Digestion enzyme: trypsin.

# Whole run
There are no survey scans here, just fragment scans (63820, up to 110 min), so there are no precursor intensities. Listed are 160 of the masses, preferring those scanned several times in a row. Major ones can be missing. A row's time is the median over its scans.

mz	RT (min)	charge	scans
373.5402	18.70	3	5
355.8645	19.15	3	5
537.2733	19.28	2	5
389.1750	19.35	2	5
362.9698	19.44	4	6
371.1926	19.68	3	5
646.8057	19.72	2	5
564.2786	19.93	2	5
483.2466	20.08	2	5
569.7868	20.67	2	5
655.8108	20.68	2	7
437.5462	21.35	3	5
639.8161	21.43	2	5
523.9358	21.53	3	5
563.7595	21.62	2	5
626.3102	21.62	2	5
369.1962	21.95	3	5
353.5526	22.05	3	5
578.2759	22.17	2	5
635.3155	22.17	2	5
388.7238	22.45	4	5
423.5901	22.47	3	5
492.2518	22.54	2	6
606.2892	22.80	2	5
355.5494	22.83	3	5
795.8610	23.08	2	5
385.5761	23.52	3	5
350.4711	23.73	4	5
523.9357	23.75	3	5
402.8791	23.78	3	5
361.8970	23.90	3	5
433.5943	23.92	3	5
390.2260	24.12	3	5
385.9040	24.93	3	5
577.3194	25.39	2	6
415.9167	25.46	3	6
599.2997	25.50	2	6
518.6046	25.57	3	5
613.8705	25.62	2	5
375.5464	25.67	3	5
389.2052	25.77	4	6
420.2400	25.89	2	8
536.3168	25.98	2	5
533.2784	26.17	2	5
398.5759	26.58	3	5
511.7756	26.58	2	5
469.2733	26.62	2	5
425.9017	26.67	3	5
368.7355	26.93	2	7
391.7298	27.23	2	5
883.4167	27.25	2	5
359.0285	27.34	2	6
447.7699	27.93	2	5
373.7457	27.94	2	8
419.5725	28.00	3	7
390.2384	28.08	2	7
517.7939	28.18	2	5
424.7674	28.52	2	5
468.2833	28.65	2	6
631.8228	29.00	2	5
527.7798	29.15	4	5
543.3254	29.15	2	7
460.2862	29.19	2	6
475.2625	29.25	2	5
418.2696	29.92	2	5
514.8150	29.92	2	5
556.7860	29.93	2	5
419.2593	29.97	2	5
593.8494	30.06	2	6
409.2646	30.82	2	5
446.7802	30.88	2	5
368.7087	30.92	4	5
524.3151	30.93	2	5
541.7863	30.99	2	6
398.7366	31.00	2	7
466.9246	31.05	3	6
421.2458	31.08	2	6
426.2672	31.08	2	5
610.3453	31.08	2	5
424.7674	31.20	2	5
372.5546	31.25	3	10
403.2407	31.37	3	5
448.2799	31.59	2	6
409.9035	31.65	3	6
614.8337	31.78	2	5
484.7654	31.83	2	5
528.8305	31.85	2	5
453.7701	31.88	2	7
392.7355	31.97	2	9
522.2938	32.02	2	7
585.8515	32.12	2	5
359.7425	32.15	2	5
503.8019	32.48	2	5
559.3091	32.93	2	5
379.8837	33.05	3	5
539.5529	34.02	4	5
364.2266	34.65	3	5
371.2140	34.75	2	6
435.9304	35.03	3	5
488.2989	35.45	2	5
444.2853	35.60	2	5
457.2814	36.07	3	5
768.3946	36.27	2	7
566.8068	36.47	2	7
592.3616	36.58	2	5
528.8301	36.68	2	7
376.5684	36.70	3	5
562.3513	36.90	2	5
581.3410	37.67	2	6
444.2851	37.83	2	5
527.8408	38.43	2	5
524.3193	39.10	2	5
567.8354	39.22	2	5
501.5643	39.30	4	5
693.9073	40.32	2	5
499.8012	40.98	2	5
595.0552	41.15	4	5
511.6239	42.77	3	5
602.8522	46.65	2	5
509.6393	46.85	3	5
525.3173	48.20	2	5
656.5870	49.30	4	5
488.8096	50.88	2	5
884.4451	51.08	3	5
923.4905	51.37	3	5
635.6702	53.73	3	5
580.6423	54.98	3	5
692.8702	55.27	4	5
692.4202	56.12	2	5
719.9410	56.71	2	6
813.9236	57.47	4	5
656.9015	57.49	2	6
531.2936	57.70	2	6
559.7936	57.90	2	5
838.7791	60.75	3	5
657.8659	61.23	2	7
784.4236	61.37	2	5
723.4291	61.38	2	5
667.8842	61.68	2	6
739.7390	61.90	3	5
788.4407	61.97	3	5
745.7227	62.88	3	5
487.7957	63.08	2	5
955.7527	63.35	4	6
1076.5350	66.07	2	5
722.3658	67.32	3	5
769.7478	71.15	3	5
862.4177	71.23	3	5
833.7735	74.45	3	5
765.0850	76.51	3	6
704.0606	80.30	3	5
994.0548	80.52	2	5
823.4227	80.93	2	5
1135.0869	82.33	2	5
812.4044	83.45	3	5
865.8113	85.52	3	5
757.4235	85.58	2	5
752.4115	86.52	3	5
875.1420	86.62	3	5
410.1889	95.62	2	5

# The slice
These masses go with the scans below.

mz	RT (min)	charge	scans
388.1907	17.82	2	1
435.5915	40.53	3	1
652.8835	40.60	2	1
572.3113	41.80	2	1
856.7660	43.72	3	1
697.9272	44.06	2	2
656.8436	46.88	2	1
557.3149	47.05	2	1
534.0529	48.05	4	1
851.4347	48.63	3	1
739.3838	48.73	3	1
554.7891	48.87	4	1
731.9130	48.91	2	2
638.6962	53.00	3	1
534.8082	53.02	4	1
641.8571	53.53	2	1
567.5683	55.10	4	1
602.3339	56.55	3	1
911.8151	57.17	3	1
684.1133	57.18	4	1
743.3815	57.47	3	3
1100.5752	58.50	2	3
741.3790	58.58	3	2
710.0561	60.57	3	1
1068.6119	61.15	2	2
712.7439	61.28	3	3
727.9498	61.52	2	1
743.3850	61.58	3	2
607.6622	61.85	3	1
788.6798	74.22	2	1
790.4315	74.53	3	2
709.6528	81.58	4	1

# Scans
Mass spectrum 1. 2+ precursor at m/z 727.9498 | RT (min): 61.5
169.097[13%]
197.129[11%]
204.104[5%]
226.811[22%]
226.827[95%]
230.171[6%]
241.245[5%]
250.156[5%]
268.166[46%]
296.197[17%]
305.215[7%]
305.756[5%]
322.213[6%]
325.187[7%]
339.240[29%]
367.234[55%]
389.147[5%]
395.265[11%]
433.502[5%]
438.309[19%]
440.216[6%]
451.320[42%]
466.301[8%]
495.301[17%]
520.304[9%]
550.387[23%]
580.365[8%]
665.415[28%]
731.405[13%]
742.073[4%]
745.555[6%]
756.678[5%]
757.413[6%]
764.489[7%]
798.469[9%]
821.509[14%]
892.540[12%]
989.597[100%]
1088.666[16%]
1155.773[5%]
Possible identities:
1. APVVVPAGVDVK(tmtpro) [99%]
Peak assignments: 169.10 (b2+); 197.13 (internal-PV); 250.16 (b3-H2O+); 268.17 (b3+); 296.20 (internal-PVV); 305.22 (tag ion); 325.19 (internal-VPAG); 339.24 (a4+); 367.23 (b4+); 395.27 (internal-PVVV); 438.31 (a5+); 440.22 (internal-PAGVD); 451.32 (y1+); 466.30 (b5+); 495.30 (y7++); 550.39 (y2+); 665.42 (y3+); 764.49 (y4+); 821.51 (y5+); 892.54 (y6+); 989.60 (y7+); 1088.67 (y8+)

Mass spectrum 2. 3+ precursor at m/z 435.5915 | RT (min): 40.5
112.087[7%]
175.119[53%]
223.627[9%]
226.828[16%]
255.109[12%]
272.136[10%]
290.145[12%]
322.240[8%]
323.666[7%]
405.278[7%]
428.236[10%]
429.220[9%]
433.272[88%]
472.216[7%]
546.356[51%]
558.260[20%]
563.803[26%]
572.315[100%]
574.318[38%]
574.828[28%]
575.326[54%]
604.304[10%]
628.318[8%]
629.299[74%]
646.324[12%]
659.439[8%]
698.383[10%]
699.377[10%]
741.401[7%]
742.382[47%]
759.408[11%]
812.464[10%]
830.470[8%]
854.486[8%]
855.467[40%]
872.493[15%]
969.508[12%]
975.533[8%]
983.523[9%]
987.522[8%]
Possible identities:
1. (tmtpro)-QLLAERDR [99%]
Peak assignments: 112.09 (immonium R-NH3); 175.12 (y1+); 223.63 (y3++); 272.14 (y2-H2O+); 290.15 (y2+); 323.67 (y5++); 405.28 (a1+); 428.24 (y3-H2O+); 429.22 (y3-NH3+); 433.27 (b1+); 472.22 (internal-AERD); 546.36 (b2+); 558.26 (y4-NH3+); 628.32 (y5-H2O+); 629.30 (y5-NH3+); 646.32 (y5+); 659.44 (b3+); 741.40 (y6-H2O+); 742.38 (y6-NH3+); 759.41 (y6+); 854.49 (y7-H2O+); 855.47 (y7-NH3+); 872.49 (y7+)

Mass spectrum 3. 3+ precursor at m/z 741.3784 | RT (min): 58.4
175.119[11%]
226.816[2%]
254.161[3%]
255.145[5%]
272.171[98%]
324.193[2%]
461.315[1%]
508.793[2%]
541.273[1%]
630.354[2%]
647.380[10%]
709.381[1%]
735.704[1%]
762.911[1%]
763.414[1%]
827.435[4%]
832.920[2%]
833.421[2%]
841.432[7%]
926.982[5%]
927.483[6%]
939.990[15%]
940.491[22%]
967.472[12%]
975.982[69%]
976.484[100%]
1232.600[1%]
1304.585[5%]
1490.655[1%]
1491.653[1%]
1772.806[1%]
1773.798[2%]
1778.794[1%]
Possible identities:
1. (tmtpro)-RADQIQWSAGIEPGDPR with a sodium ion in place of a proton (+21.982 Da); the site is not settled [40%]
Peak assignments: 175.12 (y1+); 254.16 (y2-H2O+); 255.15 (y2-NH3+); 272.17 (y2+); 324.19 (b3++); 461.32 (b1+); 508.79 (b6++); 541.27 (y5+); 630.35 (b3-NH3+); 647.38 (b3+); 709.38 (b10++); 735.70 (precursor-NH3+++); 832.92 (b12-NH3++); 833.42 (b12-NH3++ M+1); 841.43 (b12++); 967.47 (b15-NH3++); 975.98 (b15++); 976.48 (b15++ M+1)

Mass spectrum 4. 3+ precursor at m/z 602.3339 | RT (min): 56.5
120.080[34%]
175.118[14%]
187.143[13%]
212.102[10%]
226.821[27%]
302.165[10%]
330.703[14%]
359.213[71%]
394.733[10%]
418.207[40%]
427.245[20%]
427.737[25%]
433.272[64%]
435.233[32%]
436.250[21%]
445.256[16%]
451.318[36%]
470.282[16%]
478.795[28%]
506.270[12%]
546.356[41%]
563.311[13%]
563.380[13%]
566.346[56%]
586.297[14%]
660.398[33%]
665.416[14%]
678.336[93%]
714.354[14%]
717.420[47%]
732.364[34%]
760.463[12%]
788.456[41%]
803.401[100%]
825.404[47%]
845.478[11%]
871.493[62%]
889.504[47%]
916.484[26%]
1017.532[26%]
Possible identities:
1. (tmtpro)-QLNGATIAEPAPYR [99%]
Peak assignments: 175.12 (y1+); 302.17 (y5++); 418.21 (y3-NH3+); 433.27 (b1+); 435.23 (y3+); 506.27 (y4+); 546.36 (b2+); 586.30 (y5-NH3+); 660.40 (b3+); 714.35 (y6-H2O+); 717.42 (b4+); 732.36 (y6+); 760.46 (a5+); 788.46 (b5+); 803.40 (y7+); 871.49 (b6-H2O+); 889.50 (b6+); 916.48 (y8+); 1017.53 (y9+)
Apparently also in the isolation window: (tmtpro)-GSNDFVTNVDK(tmtpro) [z=3] - 451.32 (y1+); 563.31 (b3+); 566.35 (y2+); 665.42 (y3+); 678.34 (b4+); 825.40 (b5+)

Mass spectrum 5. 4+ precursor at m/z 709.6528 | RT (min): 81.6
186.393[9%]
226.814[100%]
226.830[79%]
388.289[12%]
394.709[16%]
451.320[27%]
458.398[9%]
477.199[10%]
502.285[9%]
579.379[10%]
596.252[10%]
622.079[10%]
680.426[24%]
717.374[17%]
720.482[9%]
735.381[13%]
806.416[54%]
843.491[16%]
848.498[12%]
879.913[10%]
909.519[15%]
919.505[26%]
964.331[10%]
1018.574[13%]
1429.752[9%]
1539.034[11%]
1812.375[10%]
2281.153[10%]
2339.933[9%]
Possible identities:
1. (tmtpro)-EEATALVNEADK(tmtpro)LYTQK(tmtpro) [99%]
Peak assignments: 451.32 (y1+); 579.38 (y2+); 680.43 (y3+); 717.37 (b4-H2O+); 735.38 (b4+); 806.42 (b5+); 843.49 (y4+); 909.52 (y10++); 919.51 (b6+); 1018.57 (b7+)

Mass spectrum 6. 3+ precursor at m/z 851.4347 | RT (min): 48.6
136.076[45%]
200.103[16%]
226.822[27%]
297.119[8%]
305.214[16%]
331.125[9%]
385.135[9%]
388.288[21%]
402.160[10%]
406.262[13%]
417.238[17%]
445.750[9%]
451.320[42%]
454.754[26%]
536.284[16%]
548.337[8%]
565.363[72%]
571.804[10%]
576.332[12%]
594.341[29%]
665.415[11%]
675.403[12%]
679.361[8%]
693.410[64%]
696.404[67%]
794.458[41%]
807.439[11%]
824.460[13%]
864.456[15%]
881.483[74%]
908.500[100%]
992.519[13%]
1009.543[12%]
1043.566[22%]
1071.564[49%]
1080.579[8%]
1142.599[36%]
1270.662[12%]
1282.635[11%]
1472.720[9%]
Possible identities:
1. (tmtpro)-TSTVTGGYAQSDAQGQMNK(tmtpro) [99%]
Peak assignments: 136.08 (immonium Y); 200.10 (internal-AQ); 305.21 (tag ion); 331.13 (internal-QSD); 402.16 (internal-AQSD); 406.26 (b1+); 451.32 (y1+); 548.34 (y2-NH3+); 565.36 (y2+); 576.33 (b3-H2O+); 594.34 (b3+); 665.42 (a4+); 675.40 (b4-H2O+); 693.41 (b4+); 696.40 (y3+); 794.46 (b5+); 807.44 (y4-NH3+); 824.46 (y4+); 864.46 (y5-NH3+); 881.48 (y5+); 908.50 (b7+); 992.52 (y6-NH3+); 1009.54 (y6+); 1043.57 (a8+); 1071.56 (b8+); 1080.58 (y7+); 1142.60 (b9+); 1270.66 (b10+); 1282.64 (y9+); 1472.72 (b12+)

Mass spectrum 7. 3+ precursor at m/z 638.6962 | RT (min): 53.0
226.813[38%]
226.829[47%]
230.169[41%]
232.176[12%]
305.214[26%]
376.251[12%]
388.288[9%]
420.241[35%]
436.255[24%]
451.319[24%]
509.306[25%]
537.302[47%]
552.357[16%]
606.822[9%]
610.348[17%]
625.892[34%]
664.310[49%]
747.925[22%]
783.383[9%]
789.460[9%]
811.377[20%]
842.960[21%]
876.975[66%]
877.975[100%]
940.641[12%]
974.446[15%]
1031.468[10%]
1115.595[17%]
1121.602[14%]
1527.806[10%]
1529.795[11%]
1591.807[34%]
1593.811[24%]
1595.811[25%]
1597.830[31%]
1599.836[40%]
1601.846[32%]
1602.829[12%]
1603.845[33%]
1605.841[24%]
Possible identities:
1. (tmtpro)-DEDFYGK(tmtpro)K(tmtpro) [99%]
Peak assignments: 305.21 (tag ion); 420.24 (b1+); 451.32 (y1+); 552.36 (y4++); 625.89 (y5++); 664.31 (b3+); 747.93 (y7++); 783.38 (a4+); 811.38 (b4+); 940.64 (y3+); 974.45 (b5+); 1031.47 (b6+)

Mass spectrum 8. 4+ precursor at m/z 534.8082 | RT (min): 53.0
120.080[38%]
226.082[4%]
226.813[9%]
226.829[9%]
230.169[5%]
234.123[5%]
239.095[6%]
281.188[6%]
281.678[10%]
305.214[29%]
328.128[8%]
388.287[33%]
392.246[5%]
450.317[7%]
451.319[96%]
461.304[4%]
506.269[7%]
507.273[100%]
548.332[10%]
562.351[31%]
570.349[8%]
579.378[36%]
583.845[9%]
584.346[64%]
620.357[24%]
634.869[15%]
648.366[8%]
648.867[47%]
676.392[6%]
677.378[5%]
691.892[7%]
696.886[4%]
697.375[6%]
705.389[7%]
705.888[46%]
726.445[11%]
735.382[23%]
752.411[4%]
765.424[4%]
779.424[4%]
Possible identities:
1. (tmtpro)-SDIDK(tmtpro)ENFQK(tmtpro) [99%]
Peak assignments: 120.08 (immonium F); 281.68 (y2-NH3++); 305.21 (tag ion); 392.25 (b1+); 451.32 (y1+); 507.27 (b2+); 548.33 (internal-DK(tmtpro)); 562.35 (y2-NH3+); 579.38 (y2+); 584.35 (b5++); 620.36 (b3+); 648.87 (b6++); 676.39 (internal-K(tmtpro)EN); 677.38 (internal-DK(tmtpro)E); 696.89 (b7-H2O++); 697.38 (b7-NH3++); 705.89 (b7++); 726.45 (y3+); 735.38 (b4+); 779.42 (b8++)

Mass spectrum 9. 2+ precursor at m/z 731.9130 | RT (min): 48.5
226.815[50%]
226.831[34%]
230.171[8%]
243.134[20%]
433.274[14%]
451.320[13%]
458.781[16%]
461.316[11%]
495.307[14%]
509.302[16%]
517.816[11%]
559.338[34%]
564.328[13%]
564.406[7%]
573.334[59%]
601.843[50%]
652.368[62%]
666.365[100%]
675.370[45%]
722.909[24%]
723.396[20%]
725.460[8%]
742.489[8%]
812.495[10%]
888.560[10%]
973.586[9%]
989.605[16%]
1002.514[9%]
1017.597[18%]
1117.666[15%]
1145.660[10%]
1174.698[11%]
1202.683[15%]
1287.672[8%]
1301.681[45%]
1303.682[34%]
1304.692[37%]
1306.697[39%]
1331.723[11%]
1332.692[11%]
Possible identities:
1. (tmtpro)-RPLASSTQGEL [99%]
Peak assignments: 243.13 (y2-H2O+); 458.78 (b6++); 461.32 (b1+); 509.30 (b7++); 564.33 (b8-H2O++); 573.33 (b8++); 601.84 (b9++); 666.37 (b10++); 722.91 (precursor-H2O++); 723.40 (precursor-NH3++); 725.46 (b4-NH3+); 742.49 (b4+); 812.50 (b5-NH3+); 989.61 (a7+); 1002.51 (y10+); 1017.60 (b7+); 1117.67 (a8+); 1145.66 (b8+); 1202.68 (b9+); 1331.72 (b10+)

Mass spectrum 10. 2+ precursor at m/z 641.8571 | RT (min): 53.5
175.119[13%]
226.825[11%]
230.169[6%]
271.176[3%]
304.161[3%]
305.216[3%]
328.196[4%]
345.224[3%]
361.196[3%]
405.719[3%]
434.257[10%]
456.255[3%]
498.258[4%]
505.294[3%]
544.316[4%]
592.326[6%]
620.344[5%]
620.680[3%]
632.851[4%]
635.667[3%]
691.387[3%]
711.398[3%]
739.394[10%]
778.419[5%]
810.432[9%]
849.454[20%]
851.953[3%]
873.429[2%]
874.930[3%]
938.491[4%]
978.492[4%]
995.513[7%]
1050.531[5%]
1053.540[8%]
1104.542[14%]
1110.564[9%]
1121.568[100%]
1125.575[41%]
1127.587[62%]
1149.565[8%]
Possible identities:
1. (tmtpro)-EASFAQGLR [99%]
Peak assignments: 175.12 (y1+); 271.18 (y2-NH3+); 305.22 (tag ion); 328.20 (y3-NH3+); 345.22 (y3+); 434.26 (b1+); 456.26 (y4-NH3+); 505.29 (b2+); 544.32 (y5+); 592.33 (b3+); 632.85 (precursor-H2O++); 691.39 (y6+); 711.40 (a4+); 739.39 (b4+); 778.42 (y7+); 810.43 (b5+); 849.45 (y8+); 938.49 (b6+); 978.49 (b7-NH3+); 995.51 (b7+)

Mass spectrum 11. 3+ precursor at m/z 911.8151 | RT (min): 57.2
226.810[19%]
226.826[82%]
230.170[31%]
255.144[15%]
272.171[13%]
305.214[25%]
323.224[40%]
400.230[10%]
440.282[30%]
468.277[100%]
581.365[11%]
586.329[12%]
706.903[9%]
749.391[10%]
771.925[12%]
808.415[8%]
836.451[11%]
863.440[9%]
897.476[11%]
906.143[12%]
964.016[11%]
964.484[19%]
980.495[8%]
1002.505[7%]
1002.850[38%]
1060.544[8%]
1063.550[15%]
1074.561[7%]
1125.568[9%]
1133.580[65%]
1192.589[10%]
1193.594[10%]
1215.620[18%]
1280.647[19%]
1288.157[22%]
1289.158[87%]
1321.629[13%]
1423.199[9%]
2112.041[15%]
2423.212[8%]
Possible identities:
1. (tmtpro)-YPNETAK(tmtpro)EEVTNYSVQPR [99%]
Peak assignments: 255.14 (y2-NH3+); 272.17 (y2+); 305.21 (tag ion); 400.23 (y3+); 440.28 (a1+); 468.28 (b1+); 586.33 (y5+); 706.90 (b7++); 749.39 (y6+); 808.42 (b4+); 863.44 (y7+); 906.14 (precursor-NH3+++); 964.48 (y8+); 980.50 (b6+); 1063.55 (y9+); 1074.56 (b13++); 1133.58 (y17++); 1192.59 (y10+); 1193.59 (y10+ M+1); 1321.63 (y11+)

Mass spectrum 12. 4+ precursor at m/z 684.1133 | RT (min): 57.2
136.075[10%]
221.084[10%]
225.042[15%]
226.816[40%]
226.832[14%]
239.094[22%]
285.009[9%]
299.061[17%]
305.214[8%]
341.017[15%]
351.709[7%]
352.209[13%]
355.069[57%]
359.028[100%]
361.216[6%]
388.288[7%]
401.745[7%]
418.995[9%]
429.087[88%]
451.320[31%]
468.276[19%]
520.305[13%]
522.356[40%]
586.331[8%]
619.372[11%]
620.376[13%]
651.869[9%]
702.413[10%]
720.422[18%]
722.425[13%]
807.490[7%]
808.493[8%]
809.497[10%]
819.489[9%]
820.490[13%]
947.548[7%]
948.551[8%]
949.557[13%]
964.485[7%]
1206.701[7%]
Same neutral mass as scan 11, in a different charge state and at about the same time. Shared peaks include scan 11's b1+, y5+ and y8+.
Possible identities:
1. (tmtpro)-YPNETAK(tmtpro)EEVTNYSVQPR [60%]
Peak assignments: 136.08 (immonium Y); 305.21 (tag ion); 468.28 (b1+); 586.33 (y5+); 964.49 (y8+)

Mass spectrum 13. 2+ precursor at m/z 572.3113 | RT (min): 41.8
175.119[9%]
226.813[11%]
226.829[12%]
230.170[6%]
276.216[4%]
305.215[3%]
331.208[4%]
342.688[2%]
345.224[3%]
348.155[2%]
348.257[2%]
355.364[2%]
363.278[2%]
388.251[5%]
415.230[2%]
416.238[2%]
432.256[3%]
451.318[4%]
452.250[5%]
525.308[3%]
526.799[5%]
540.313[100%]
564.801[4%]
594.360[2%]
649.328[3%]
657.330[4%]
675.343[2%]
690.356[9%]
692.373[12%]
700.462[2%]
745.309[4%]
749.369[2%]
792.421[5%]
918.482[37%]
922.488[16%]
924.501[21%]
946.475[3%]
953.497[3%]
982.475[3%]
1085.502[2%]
Possible identities:
1. (tmtpro)-M(ox)PYSGLR [90%]
Peak assignments: 175.12 (y1+); 305.22 (tag ion); 345.22 (y3+); 415.23 (y4-NH3+); 432.26 (y4+); 452.25 (b1+); 540.31 (precursor-CH4SO++); 675.34 (y6-NH3+); 692.37 (y6+); 792.42 (b5-CH4SO+)

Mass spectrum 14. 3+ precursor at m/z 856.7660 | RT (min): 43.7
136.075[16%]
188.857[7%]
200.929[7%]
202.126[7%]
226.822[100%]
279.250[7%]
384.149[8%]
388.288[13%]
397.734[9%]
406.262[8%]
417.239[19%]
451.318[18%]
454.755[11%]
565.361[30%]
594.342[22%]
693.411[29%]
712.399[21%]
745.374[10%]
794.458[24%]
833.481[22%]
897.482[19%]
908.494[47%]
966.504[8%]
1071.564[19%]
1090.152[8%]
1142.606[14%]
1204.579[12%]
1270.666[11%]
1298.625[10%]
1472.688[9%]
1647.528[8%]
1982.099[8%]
Relative to scan 6, the neutral mass is about 15.99 Da heavier. The peaks in common include scan 6's b4+, b5+, b7+, b8+, b9+, b10+, y1+ and y2+. Shifted by that mass: that scan's y3+ to 712.40, y5+ to 897.48, y9+ to 1298.63.
Possible identities:
1. (tmtpro)-TSTVTGGYAQSDAQGQM(ox)NK(tmtpro) [99%]
Peak assignments: 136.08 (immonium Y); 406.26 (b1+); 451.32 (y1+); 565.36 (y2+); 594.34 (b3+); 693.41 (b4+); 712.40 (y3+); 794.46 (b5+); 833.48 (b6-H2O+); 897.48 (y5+); 908.49 (b7+); 1071.56 (b8+); 1142.61 (b9+); 1270.67 (b10+); 1298.63 (y9+)

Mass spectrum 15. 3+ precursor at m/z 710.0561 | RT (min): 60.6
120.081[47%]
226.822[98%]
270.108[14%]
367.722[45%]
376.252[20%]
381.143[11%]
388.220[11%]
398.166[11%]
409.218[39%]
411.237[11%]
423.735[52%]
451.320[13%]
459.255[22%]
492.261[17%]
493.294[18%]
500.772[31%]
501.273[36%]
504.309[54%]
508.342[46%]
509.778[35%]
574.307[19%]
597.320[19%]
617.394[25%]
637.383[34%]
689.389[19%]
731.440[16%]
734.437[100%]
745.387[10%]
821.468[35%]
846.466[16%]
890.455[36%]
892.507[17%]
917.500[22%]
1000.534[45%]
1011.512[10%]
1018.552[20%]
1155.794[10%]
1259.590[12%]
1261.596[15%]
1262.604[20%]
Possible identities:
1. (tmtpro)-AQLNDATFAASPEGK(tmtpro) [99%]
Peak assignments: 120.08 (immonium F); 367.72 (y4++); 376.25 (b1+); 411.24 (y5++); 451.32 (y1+); 504.31 (b2+); 508.34 (y2+); 617.39 (b3+); 637.38 (y3+); 731.44 (b4+); 734.44 (y4+); 821.47 (y5+); 846.47 (b5+); 892.51 (y6+); 917.50 (b6+); 1000.53 (b7-H2O+); 1018.55 (b7+)

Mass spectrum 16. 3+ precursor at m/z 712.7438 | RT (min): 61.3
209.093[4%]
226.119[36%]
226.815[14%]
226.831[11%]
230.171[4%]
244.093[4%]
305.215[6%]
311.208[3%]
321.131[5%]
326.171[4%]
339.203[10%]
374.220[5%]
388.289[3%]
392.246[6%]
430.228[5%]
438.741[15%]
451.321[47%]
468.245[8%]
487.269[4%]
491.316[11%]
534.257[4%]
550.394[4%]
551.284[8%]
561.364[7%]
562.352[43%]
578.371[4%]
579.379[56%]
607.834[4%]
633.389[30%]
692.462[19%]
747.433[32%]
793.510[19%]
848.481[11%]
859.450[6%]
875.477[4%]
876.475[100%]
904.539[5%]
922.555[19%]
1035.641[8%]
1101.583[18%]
Possible identities:
1. (tmtpro)-SVAANEPQIETLQK(tmtpro) [99%]
Peak assignments: 226.12 (internal-PQ); 244.09 (internal-NE); 305.22 (tag ion); 339.20 (internal-PQI); 392.25 (b1+); 451.32 (y1+); 468.25 (internal-EPQI); 491.32 (b2+); 561.36 (y2-H2O+); 562.35 (b3+); 579.38 (y2+); 633.39 (b4+); 692.46 (y3+); 747.43 (b5+); 793.51 (y4+); 848.48 (a6+); 859.45 (b6-NH3+); 876.48 (b6+); 904.54 (y5-H2O+); 922.56 (y5+); 1035.64 (y6+); 1101.58 (b8+)

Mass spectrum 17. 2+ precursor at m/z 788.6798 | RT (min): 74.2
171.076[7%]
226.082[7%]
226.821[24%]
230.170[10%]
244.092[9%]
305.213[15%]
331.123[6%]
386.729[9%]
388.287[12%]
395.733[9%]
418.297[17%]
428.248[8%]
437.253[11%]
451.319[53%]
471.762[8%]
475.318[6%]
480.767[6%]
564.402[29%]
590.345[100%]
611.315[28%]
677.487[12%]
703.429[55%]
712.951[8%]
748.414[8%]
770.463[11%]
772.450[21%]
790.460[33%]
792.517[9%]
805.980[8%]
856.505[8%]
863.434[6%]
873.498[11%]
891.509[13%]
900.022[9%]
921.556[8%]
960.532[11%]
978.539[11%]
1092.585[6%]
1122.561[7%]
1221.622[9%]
Possible identities: none found

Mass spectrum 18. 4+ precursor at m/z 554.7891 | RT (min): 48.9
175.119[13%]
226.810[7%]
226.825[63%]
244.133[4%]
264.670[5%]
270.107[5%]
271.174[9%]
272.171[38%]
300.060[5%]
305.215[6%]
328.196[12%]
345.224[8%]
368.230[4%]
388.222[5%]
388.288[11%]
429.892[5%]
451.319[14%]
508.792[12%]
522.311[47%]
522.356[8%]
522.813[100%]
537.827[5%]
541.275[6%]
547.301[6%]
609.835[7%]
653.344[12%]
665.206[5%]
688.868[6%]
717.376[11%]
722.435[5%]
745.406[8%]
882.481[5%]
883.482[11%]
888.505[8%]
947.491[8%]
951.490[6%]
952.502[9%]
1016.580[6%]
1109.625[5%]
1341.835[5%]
Possible identities:
1. (tmtpro)-RADQIQW(ox)SAGIEPGDPR [90%]
Peak assignments: 175.12 (y1+); 270.11 (internal-PGD); 272.17 (y2+); 305.22 (tag ion); 388.22 (b4++); 508.79 (b6++); 541.28 (y5+); 609.84 (b7++); 653.34 (b8++); 688.87 (b9++); 717.38 (b10++); 1016.58 (b6+)

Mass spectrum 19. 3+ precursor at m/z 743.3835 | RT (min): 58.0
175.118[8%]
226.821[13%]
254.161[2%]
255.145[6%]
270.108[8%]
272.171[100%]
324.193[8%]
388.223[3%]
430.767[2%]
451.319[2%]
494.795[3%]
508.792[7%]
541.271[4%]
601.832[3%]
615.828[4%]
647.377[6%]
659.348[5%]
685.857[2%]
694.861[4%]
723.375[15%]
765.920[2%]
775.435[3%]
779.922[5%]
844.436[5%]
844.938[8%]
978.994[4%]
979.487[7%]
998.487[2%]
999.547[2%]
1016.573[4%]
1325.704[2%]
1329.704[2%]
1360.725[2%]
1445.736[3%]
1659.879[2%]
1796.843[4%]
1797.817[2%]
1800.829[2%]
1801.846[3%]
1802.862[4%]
Possible identities:
1. (tmtpro)-RADQIQWS(fo)AGIEPGDPR [50%]
Peak assignments: 175.12 (y1+); 254.16 (y2-H2O+); 255.15 (y2-NH3+); 270.11 (internal-PGD); 272.17 (y2+); 324.19 (b3++); 388.22 (b4++); 508.79 (b6++); 541.27 (y5+); 601.83 (b7++); 647.38 (b3+); 659.35 (b8++); 685.86 (b9-H2O++); 694.86 (b9++); 723.38 (b10++); 775.44 (b4+); 779.92 (b11++); 844.44 (b12++); 844.94 (b12++ M+1); 978.99 (b15++); 979.49 (b15++ M+1); 999.55 (b6-NH3+); 1016.57 (b6+); 1445.74 (b10+)

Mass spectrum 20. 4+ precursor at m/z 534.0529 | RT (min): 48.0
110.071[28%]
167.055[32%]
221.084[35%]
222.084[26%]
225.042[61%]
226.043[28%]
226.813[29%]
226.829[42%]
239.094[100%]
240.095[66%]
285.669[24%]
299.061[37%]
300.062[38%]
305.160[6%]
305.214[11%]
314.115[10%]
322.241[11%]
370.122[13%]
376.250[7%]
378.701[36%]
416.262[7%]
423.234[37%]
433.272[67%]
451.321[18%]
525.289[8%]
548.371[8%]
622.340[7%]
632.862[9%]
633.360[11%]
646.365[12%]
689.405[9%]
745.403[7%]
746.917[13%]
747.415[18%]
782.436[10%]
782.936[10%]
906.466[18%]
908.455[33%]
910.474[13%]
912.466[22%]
Possible identities:
1. (tmtpro)-QHADLTEAK(tmtpro)DQLR [99%]
Peak assignments: 110.07 (immonium H); 285.67 (b2++); 305.21 (tag ion); 378.70 (b4++); 416.26 (y3+); 433.27 (b1+); 632.86 (y8++); 633.36 (y8++ M+1); 689.41 (y9++); 746.92 (y10++); 747.42 (y10++ M+1); 782.44 (y11++); 782.94 (y11++ M+1)

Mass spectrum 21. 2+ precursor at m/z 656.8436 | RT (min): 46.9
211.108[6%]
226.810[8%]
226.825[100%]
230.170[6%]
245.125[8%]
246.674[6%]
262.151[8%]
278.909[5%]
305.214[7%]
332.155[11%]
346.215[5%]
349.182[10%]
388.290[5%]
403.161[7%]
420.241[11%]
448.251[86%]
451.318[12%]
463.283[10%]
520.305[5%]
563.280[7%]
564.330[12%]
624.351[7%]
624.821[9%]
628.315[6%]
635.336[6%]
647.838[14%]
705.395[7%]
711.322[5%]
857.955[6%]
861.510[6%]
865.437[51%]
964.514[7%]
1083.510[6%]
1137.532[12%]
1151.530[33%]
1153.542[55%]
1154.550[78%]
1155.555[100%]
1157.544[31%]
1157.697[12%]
Possible identities:
1. (tmtpro)-GTTWDVSSR [99%]
Peak assignments: 245.13 (y2-NH3+); 262.15 (y2+); 305.21 (tag ion); 332.16 (y3-NH3+); 349.18 (y3+); 403.16 (internal-TWD); 448.25 (y4+); 463.28 (b2+); 563.28 (y5+); 564.33 (b3+); 647.84 (precursor-H2O++); 865.44 (b5+); 964.51 (b6+)

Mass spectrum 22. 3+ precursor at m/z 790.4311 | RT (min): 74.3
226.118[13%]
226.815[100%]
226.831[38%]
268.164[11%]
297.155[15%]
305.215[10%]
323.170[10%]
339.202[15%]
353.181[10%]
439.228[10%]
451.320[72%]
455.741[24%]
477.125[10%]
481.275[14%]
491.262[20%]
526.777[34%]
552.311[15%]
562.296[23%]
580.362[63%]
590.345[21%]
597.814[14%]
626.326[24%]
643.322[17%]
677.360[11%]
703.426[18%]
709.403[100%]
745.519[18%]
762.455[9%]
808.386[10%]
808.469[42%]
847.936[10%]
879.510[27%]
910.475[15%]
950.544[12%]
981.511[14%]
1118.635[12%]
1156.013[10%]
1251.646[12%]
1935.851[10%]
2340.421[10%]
Possible identities:
1. WGVSAAAPVAAAAAGPAAAVEEK(tmtpro) [90%]
Peak assignments: 226.12 (internal-AGP); 268.16 (internal-APV); 297.16 (internal-AAGP); 305.22 (tag ion); 339.20 (internal-AAPV); 451.32 (y1+); 481.28 (internal-PVAAAA); 580.36 (y2+); 643.32 (b7+); 709.40 (y3+); 808.47 (y4+); 879.51 (y5+); 910.48 (b10+); 950.54 (y6+); 981.51 (b11+); 1118.64 (y8+); 1251.65 (b15+)

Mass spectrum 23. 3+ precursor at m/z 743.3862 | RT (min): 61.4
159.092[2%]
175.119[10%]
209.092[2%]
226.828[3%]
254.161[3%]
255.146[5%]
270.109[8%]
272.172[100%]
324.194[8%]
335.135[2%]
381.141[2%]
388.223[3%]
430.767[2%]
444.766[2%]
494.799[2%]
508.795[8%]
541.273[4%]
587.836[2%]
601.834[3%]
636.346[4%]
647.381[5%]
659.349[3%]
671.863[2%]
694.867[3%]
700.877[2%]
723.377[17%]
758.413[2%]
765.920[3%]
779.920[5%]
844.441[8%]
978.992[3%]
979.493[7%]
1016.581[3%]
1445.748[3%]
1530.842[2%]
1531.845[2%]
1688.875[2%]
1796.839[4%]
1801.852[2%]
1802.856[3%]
Relative to scan 18, the neutral mass is about 12.01 Da heavier. The peaks in common include that scan's b4++, b6+, b6++, y1+, y2+ and y5+. Shifted by that mass, divided by the ion's charge: that scan's b8++ to 659.35, b9++ to 694.87, b10++ to 723.38.
Possible identities:
1. (tmtpro)-RADQIQWS(fo)AGIEPGDPR [90%]
Peak assignments: 159.09 (immonium W); 175.12 (y1+); 254.16 (y2-H2O+); 255.15 (y2-NH3+); 270.11 (internal-PGD); 272.17 (y2+); 324.19 (b3++); 388.22 (b4++); 444.77 (b5++); 508.80 (b6++); 541.27 (y5+); 601.83 (b7++); 647.38 (b3+); 659.35 (b8++); 694.87 (b9++); 723.38 (b10++); 758.41 (b4-NH3+); 779.92 (b11++); 844.44 (b12++); 978.99 (b15++); 979.49 (b15++ M+1); 1016.58 (b6+); 1445.75 (b10+)

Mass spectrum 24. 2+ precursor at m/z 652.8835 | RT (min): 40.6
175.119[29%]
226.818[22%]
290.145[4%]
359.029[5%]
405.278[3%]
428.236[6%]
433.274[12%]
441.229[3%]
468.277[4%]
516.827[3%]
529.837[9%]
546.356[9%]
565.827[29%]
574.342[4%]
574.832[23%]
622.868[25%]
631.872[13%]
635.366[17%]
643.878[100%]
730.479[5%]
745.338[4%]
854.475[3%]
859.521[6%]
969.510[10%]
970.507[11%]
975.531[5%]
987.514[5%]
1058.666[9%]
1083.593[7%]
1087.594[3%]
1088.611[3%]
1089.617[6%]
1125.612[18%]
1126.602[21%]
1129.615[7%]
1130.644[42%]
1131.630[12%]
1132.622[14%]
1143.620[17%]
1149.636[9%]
Same neutral mass as scan 2, at another charge and at about the same time. Recurring here: scan 2's b1+, b2+, y1+ and y2+.
Possible identities:
1. (tmtpro)-QLLAERDR [95%]
Peak assignments: 175.12 (y1+); 290.15 (y2+); 405.28 (a1+); 428.24 (y3-H2O+); 433.27 (b1+); 546.36 (b2+); 565.83 (b7++); 643.88 (precursor-H2O++); 730.48 (b4+); 854.48 (y7-H2O+); 859.52 (b5+); 1130.64 (b7+)

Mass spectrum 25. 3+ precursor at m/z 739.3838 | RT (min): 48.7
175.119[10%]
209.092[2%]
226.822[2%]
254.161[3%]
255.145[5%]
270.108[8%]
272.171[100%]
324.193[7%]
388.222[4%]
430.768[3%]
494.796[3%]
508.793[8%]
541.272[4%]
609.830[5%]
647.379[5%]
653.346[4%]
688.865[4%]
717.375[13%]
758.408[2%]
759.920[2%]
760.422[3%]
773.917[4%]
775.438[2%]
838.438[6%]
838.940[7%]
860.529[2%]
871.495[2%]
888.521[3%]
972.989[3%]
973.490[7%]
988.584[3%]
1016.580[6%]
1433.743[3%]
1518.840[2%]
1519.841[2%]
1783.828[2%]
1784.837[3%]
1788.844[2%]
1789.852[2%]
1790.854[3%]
The same neutral mass as scan 18, in a different charge state and at about the same time. Recurring here: that scan's b6++, b7++, b8++, b9++, b10++, y1+, y2+ and y5+.
Possible identities:
1. (tmtpro)-RADQIQW(ox)SAGIEPGDPR [90%]
Peak assignments: 175.12 (y1+); 254.16 (y2-H2O+); 255.15 (y2-NH3+); 270.11 (internal-PGD); 272.17 (y2+); 324.19 (b3++); 388.22 (b4++); 508.79 (b6++); 541.27 (y5+); 609.83 (b7++); 647.38 (b3+); 653.35 (b8++); 688.87 (b9++); 717.38 (b10++); 758.41 (b4-NH3+); 773.92 (b11++); 775.44 (b4+); 838.44 (b12++); 838.94 (b12++ M+1); 860.53 (a5+); 871.50 (b5-NH3+); 888.52 (b5+); 972.99 (b15++); 973.49 (b15++ M+1); 988.58 (a6+); 1016.58 (b6+); 1433.74 (b10+)

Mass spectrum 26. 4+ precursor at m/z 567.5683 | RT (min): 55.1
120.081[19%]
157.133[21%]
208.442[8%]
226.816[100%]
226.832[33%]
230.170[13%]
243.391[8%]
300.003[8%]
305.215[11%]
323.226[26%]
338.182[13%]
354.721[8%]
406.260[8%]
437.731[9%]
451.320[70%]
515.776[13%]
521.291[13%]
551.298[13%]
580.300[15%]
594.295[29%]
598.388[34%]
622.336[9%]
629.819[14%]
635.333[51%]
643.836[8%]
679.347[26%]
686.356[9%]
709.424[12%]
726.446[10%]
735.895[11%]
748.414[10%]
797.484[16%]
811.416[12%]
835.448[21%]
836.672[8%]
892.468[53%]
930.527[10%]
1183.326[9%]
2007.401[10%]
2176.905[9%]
Possible identities:
1. (tmtpro)-LAGETLSEHEVAQFK(tmtpro) [90%]
Peak assignments: 120.08 (immonium F); 305.22 (tag ion); 451.32 (y1+); 598.39 (y2+); 686.36 (b10++); 709.42 (y3-NH3+); 726.45 (y3+); 735.90 (b11++); 797.48 (y4+)

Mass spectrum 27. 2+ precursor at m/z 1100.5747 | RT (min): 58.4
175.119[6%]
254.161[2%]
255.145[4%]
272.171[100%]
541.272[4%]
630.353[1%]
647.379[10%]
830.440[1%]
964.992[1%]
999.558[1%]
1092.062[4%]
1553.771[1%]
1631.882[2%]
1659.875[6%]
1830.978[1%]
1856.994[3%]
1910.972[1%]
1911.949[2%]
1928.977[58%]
Possible identities:
1. (tmtpro)-RADQIQWASGIEPGDPR [45%]
2. (tmtpro)-RADQIQWSAGIEPGDPR [45%]
Another sequence also explains some of the peaks.
Peak assignments for the leading candidate: 175.12 (y1+); 254.16 (y2-H2O+); 255.15 (y2-NH3+); 272.17 (y2+); 541.27 (y5+); 630.35 (b3-NH3+); 647.38 (b3+); 830.44 (b12++); 964.99 (b15++); 999.56 (b6-NH3+); 1092.06 (precursor-NH3++); 1553.77 (y14+); 1631.88 (a12+); 1659.88 (b12+); 1910.97 (b15-H2O+); 1911.95 (b15-NH3+); 1928.98 (b15+)

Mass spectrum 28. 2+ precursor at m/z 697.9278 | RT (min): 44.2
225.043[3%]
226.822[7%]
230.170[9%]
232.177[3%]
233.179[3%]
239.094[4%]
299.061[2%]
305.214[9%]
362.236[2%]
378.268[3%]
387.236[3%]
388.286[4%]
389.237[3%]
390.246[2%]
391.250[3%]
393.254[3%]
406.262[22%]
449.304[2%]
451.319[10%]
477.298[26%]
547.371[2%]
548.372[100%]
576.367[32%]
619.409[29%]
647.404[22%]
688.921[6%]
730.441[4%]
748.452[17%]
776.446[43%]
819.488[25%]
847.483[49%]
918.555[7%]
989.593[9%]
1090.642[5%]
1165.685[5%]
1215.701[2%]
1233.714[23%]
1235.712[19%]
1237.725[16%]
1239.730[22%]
Possible identities:
1. (tmtpro)-TAVAEAPK(tmtpro) [99%]
Peak assignments: 305.21 (tag ion); 378.27 (a1+); 406.26 (b1+); 449.30 (a2+); 451.32 (y1+); 477.30 (b2+); 548.37 (y2+); 576.37 (b3+); 619.41 (y3+); 647.40 (b4+); 688.92 (precursor-H2O++); 730.44 (y4-H2O+); 748.45 (y4+); 776.45 (b5+); 819.49 (y5+); 847.48 (b6+); 918.56 (y6+); 989.59 (y7+)

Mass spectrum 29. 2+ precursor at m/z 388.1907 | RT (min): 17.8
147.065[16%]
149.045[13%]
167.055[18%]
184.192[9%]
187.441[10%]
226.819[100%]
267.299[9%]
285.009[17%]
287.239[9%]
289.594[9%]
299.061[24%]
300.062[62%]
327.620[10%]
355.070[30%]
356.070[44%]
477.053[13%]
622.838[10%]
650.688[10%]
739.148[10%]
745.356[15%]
Possible identities: none found

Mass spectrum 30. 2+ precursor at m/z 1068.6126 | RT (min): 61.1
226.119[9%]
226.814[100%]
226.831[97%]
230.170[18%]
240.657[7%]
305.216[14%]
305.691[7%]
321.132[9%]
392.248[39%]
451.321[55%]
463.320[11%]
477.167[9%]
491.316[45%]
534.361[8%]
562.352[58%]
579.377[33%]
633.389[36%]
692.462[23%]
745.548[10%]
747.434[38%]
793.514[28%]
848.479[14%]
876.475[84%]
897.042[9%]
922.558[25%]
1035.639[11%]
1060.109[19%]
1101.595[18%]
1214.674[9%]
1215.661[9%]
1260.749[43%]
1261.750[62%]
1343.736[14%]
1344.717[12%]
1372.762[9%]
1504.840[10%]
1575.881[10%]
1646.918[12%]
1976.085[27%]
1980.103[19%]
The same neutral mass as scan 16, in a different charge state and at about the same time. Recurring here: that scan's b6+, b8+, y1+, y2+, y3+, y4+, y5+ and y6+.
Possible identities:
1. (tmtpro)-SVAANEPQIETLQK(tmtpro) [99%]
Peak assignments: 226.12 (internal-PQ); 305.22 (tag ion); 392.25 (b1+); 451.32 (y1+); 463.32 (a2+); 491.32 (b2+); 534.36 (a3+); 562.35 (b3+); 579.38 (y2+); 633.39 (b4+); 692.46 (y3+); 747.43 (b5+); 793.51 (y4+); 848.48 (a6+); 876.48 (b6+); 922.56 (y5+); 1035.64 (y6+); 1060.11 (precursor-NH3++); 1101.60 (b8+); 1214.67 (b9+); 1260.75 (y8+); 1261.75 (y8+ M+1); 1372.76 (y9-NH3+)

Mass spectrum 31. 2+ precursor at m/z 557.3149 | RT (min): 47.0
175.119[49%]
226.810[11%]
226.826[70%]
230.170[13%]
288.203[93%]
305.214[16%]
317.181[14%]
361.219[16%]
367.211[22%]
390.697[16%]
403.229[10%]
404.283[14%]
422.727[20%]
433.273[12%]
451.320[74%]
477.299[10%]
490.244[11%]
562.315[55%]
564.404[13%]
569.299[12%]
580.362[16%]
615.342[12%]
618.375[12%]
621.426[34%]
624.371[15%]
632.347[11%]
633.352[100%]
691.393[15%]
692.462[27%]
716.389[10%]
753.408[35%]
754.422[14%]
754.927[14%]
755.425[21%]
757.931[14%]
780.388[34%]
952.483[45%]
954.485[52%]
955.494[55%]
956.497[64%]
Possible identities: none found

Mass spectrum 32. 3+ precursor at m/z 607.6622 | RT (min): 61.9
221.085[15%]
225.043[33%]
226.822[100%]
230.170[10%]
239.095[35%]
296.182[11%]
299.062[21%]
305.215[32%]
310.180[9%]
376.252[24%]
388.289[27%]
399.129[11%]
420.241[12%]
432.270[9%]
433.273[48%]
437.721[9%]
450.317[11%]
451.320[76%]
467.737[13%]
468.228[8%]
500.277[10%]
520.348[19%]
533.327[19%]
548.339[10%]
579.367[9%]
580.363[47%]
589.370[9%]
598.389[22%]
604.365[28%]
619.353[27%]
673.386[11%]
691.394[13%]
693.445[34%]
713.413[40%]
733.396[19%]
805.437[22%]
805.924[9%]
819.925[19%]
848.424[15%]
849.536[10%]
Possible identities:
1. (tmtpro)-DLASNM(ox)GVDFK(tmtpro) [99%]
Peak assignments: 305.22 (tag ion); 420.24 (b1+); 451.32 (y1+); 533.33 (b2+); 598.39 (y2+); 604.37 (b3+); 673.39 (b4-H2O+); 691.39 (b4+); 713.41 (y3+); 805.44 (b5+)

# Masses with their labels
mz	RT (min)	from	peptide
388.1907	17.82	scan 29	unassigned
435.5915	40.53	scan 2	(tmtpro)-QLLAERDR
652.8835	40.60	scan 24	(tmtpro)-QLLAERDR
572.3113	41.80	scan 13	(tmtpro)-M(ox)PYSGLR
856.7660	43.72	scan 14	(tmtpro)-TSTVTGGYAQSDAQGQM(ox)NK(tmtpro)
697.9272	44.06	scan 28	(tmtpro)-TAVAEAPK(tmtpro)
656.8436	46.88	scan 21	(tmtpro)-GTTWDVSSR
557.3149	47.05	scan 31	unassigned
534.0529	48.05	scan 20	(tmtpro)-QHADLTEAK(tmtpro)DQLR
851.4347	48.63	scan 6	(tmtpro)-TSTVTGGYAQSDAQGQMNK(tmtpro)
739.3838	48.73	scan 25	(tmtpro)-RADQIQW(ox)SAGIEPGDPR
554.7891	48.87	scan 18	(tmtpro)-RADQIQW(ox)SAGIEPGDPR
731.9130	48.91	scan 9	(tmtpro)-RPLASSTQGEL
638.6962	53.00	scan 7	(tmtpro)-DEDFYGK(tmtpro)K(tmtpro)
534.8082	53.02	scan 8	(tmtpro)-SDIDK(tmtpro)ENFQK(tmtpro)
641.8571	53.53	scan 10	(tmtpro)-EASFAQGLR
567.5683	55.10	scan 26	(tmtpro)-LAGETLSEHEVAQFK(tmtpro)
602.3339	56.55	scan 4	(tmtpro)-QLNGATIAEPAPYR
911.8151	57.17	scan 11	(tmtpro)-YPNETAK(tmtpro)EEVTNYSVQPR
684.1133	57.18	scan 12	(tmtpro)-YPNETAK(tmtpro)EEVTNYSVQPR (uncertain)
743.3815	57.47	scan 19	(tmtpro)-RADQIQWS(fo)AGIEPGDPR (only a guess)
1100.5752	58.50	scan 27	(tmtpro)-RADQIQWASGIEPGDPR (only a guess)
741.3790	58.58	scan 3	(tmtpro)-RADQIQWSAGIEPGDPR + a sodium ion in place of a proton (+21.982 Da) (site open) (only a guess)
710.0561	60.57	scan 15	(tmtpro)-AQLNDATFAASPEGK(tmtpro)
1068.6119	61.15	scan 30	(tmtpro)-SVAANEPQIETLQK(tmtpro)
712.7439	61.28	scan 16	(tmtpro)-SVAANEPQIETLQK(tmtpro)
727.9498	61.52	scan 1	APVVVPAGVDVK(tmtpro)
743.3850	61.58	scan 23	(tmtpro)-RADQIQWS(fo)AGIEPGDPR
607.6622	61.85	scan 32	(tmtpro)-DLASNM(ox)GVDFK(tmtpro)
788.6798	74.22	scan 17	unassigned
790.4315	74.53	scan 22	WGVSAAAPVAAAAAGPAAAVEEK(tmtpro)
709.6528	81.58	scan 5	(tmtpro)-EEATALVNEADK(tmtpro)LYTQK(tmtpro)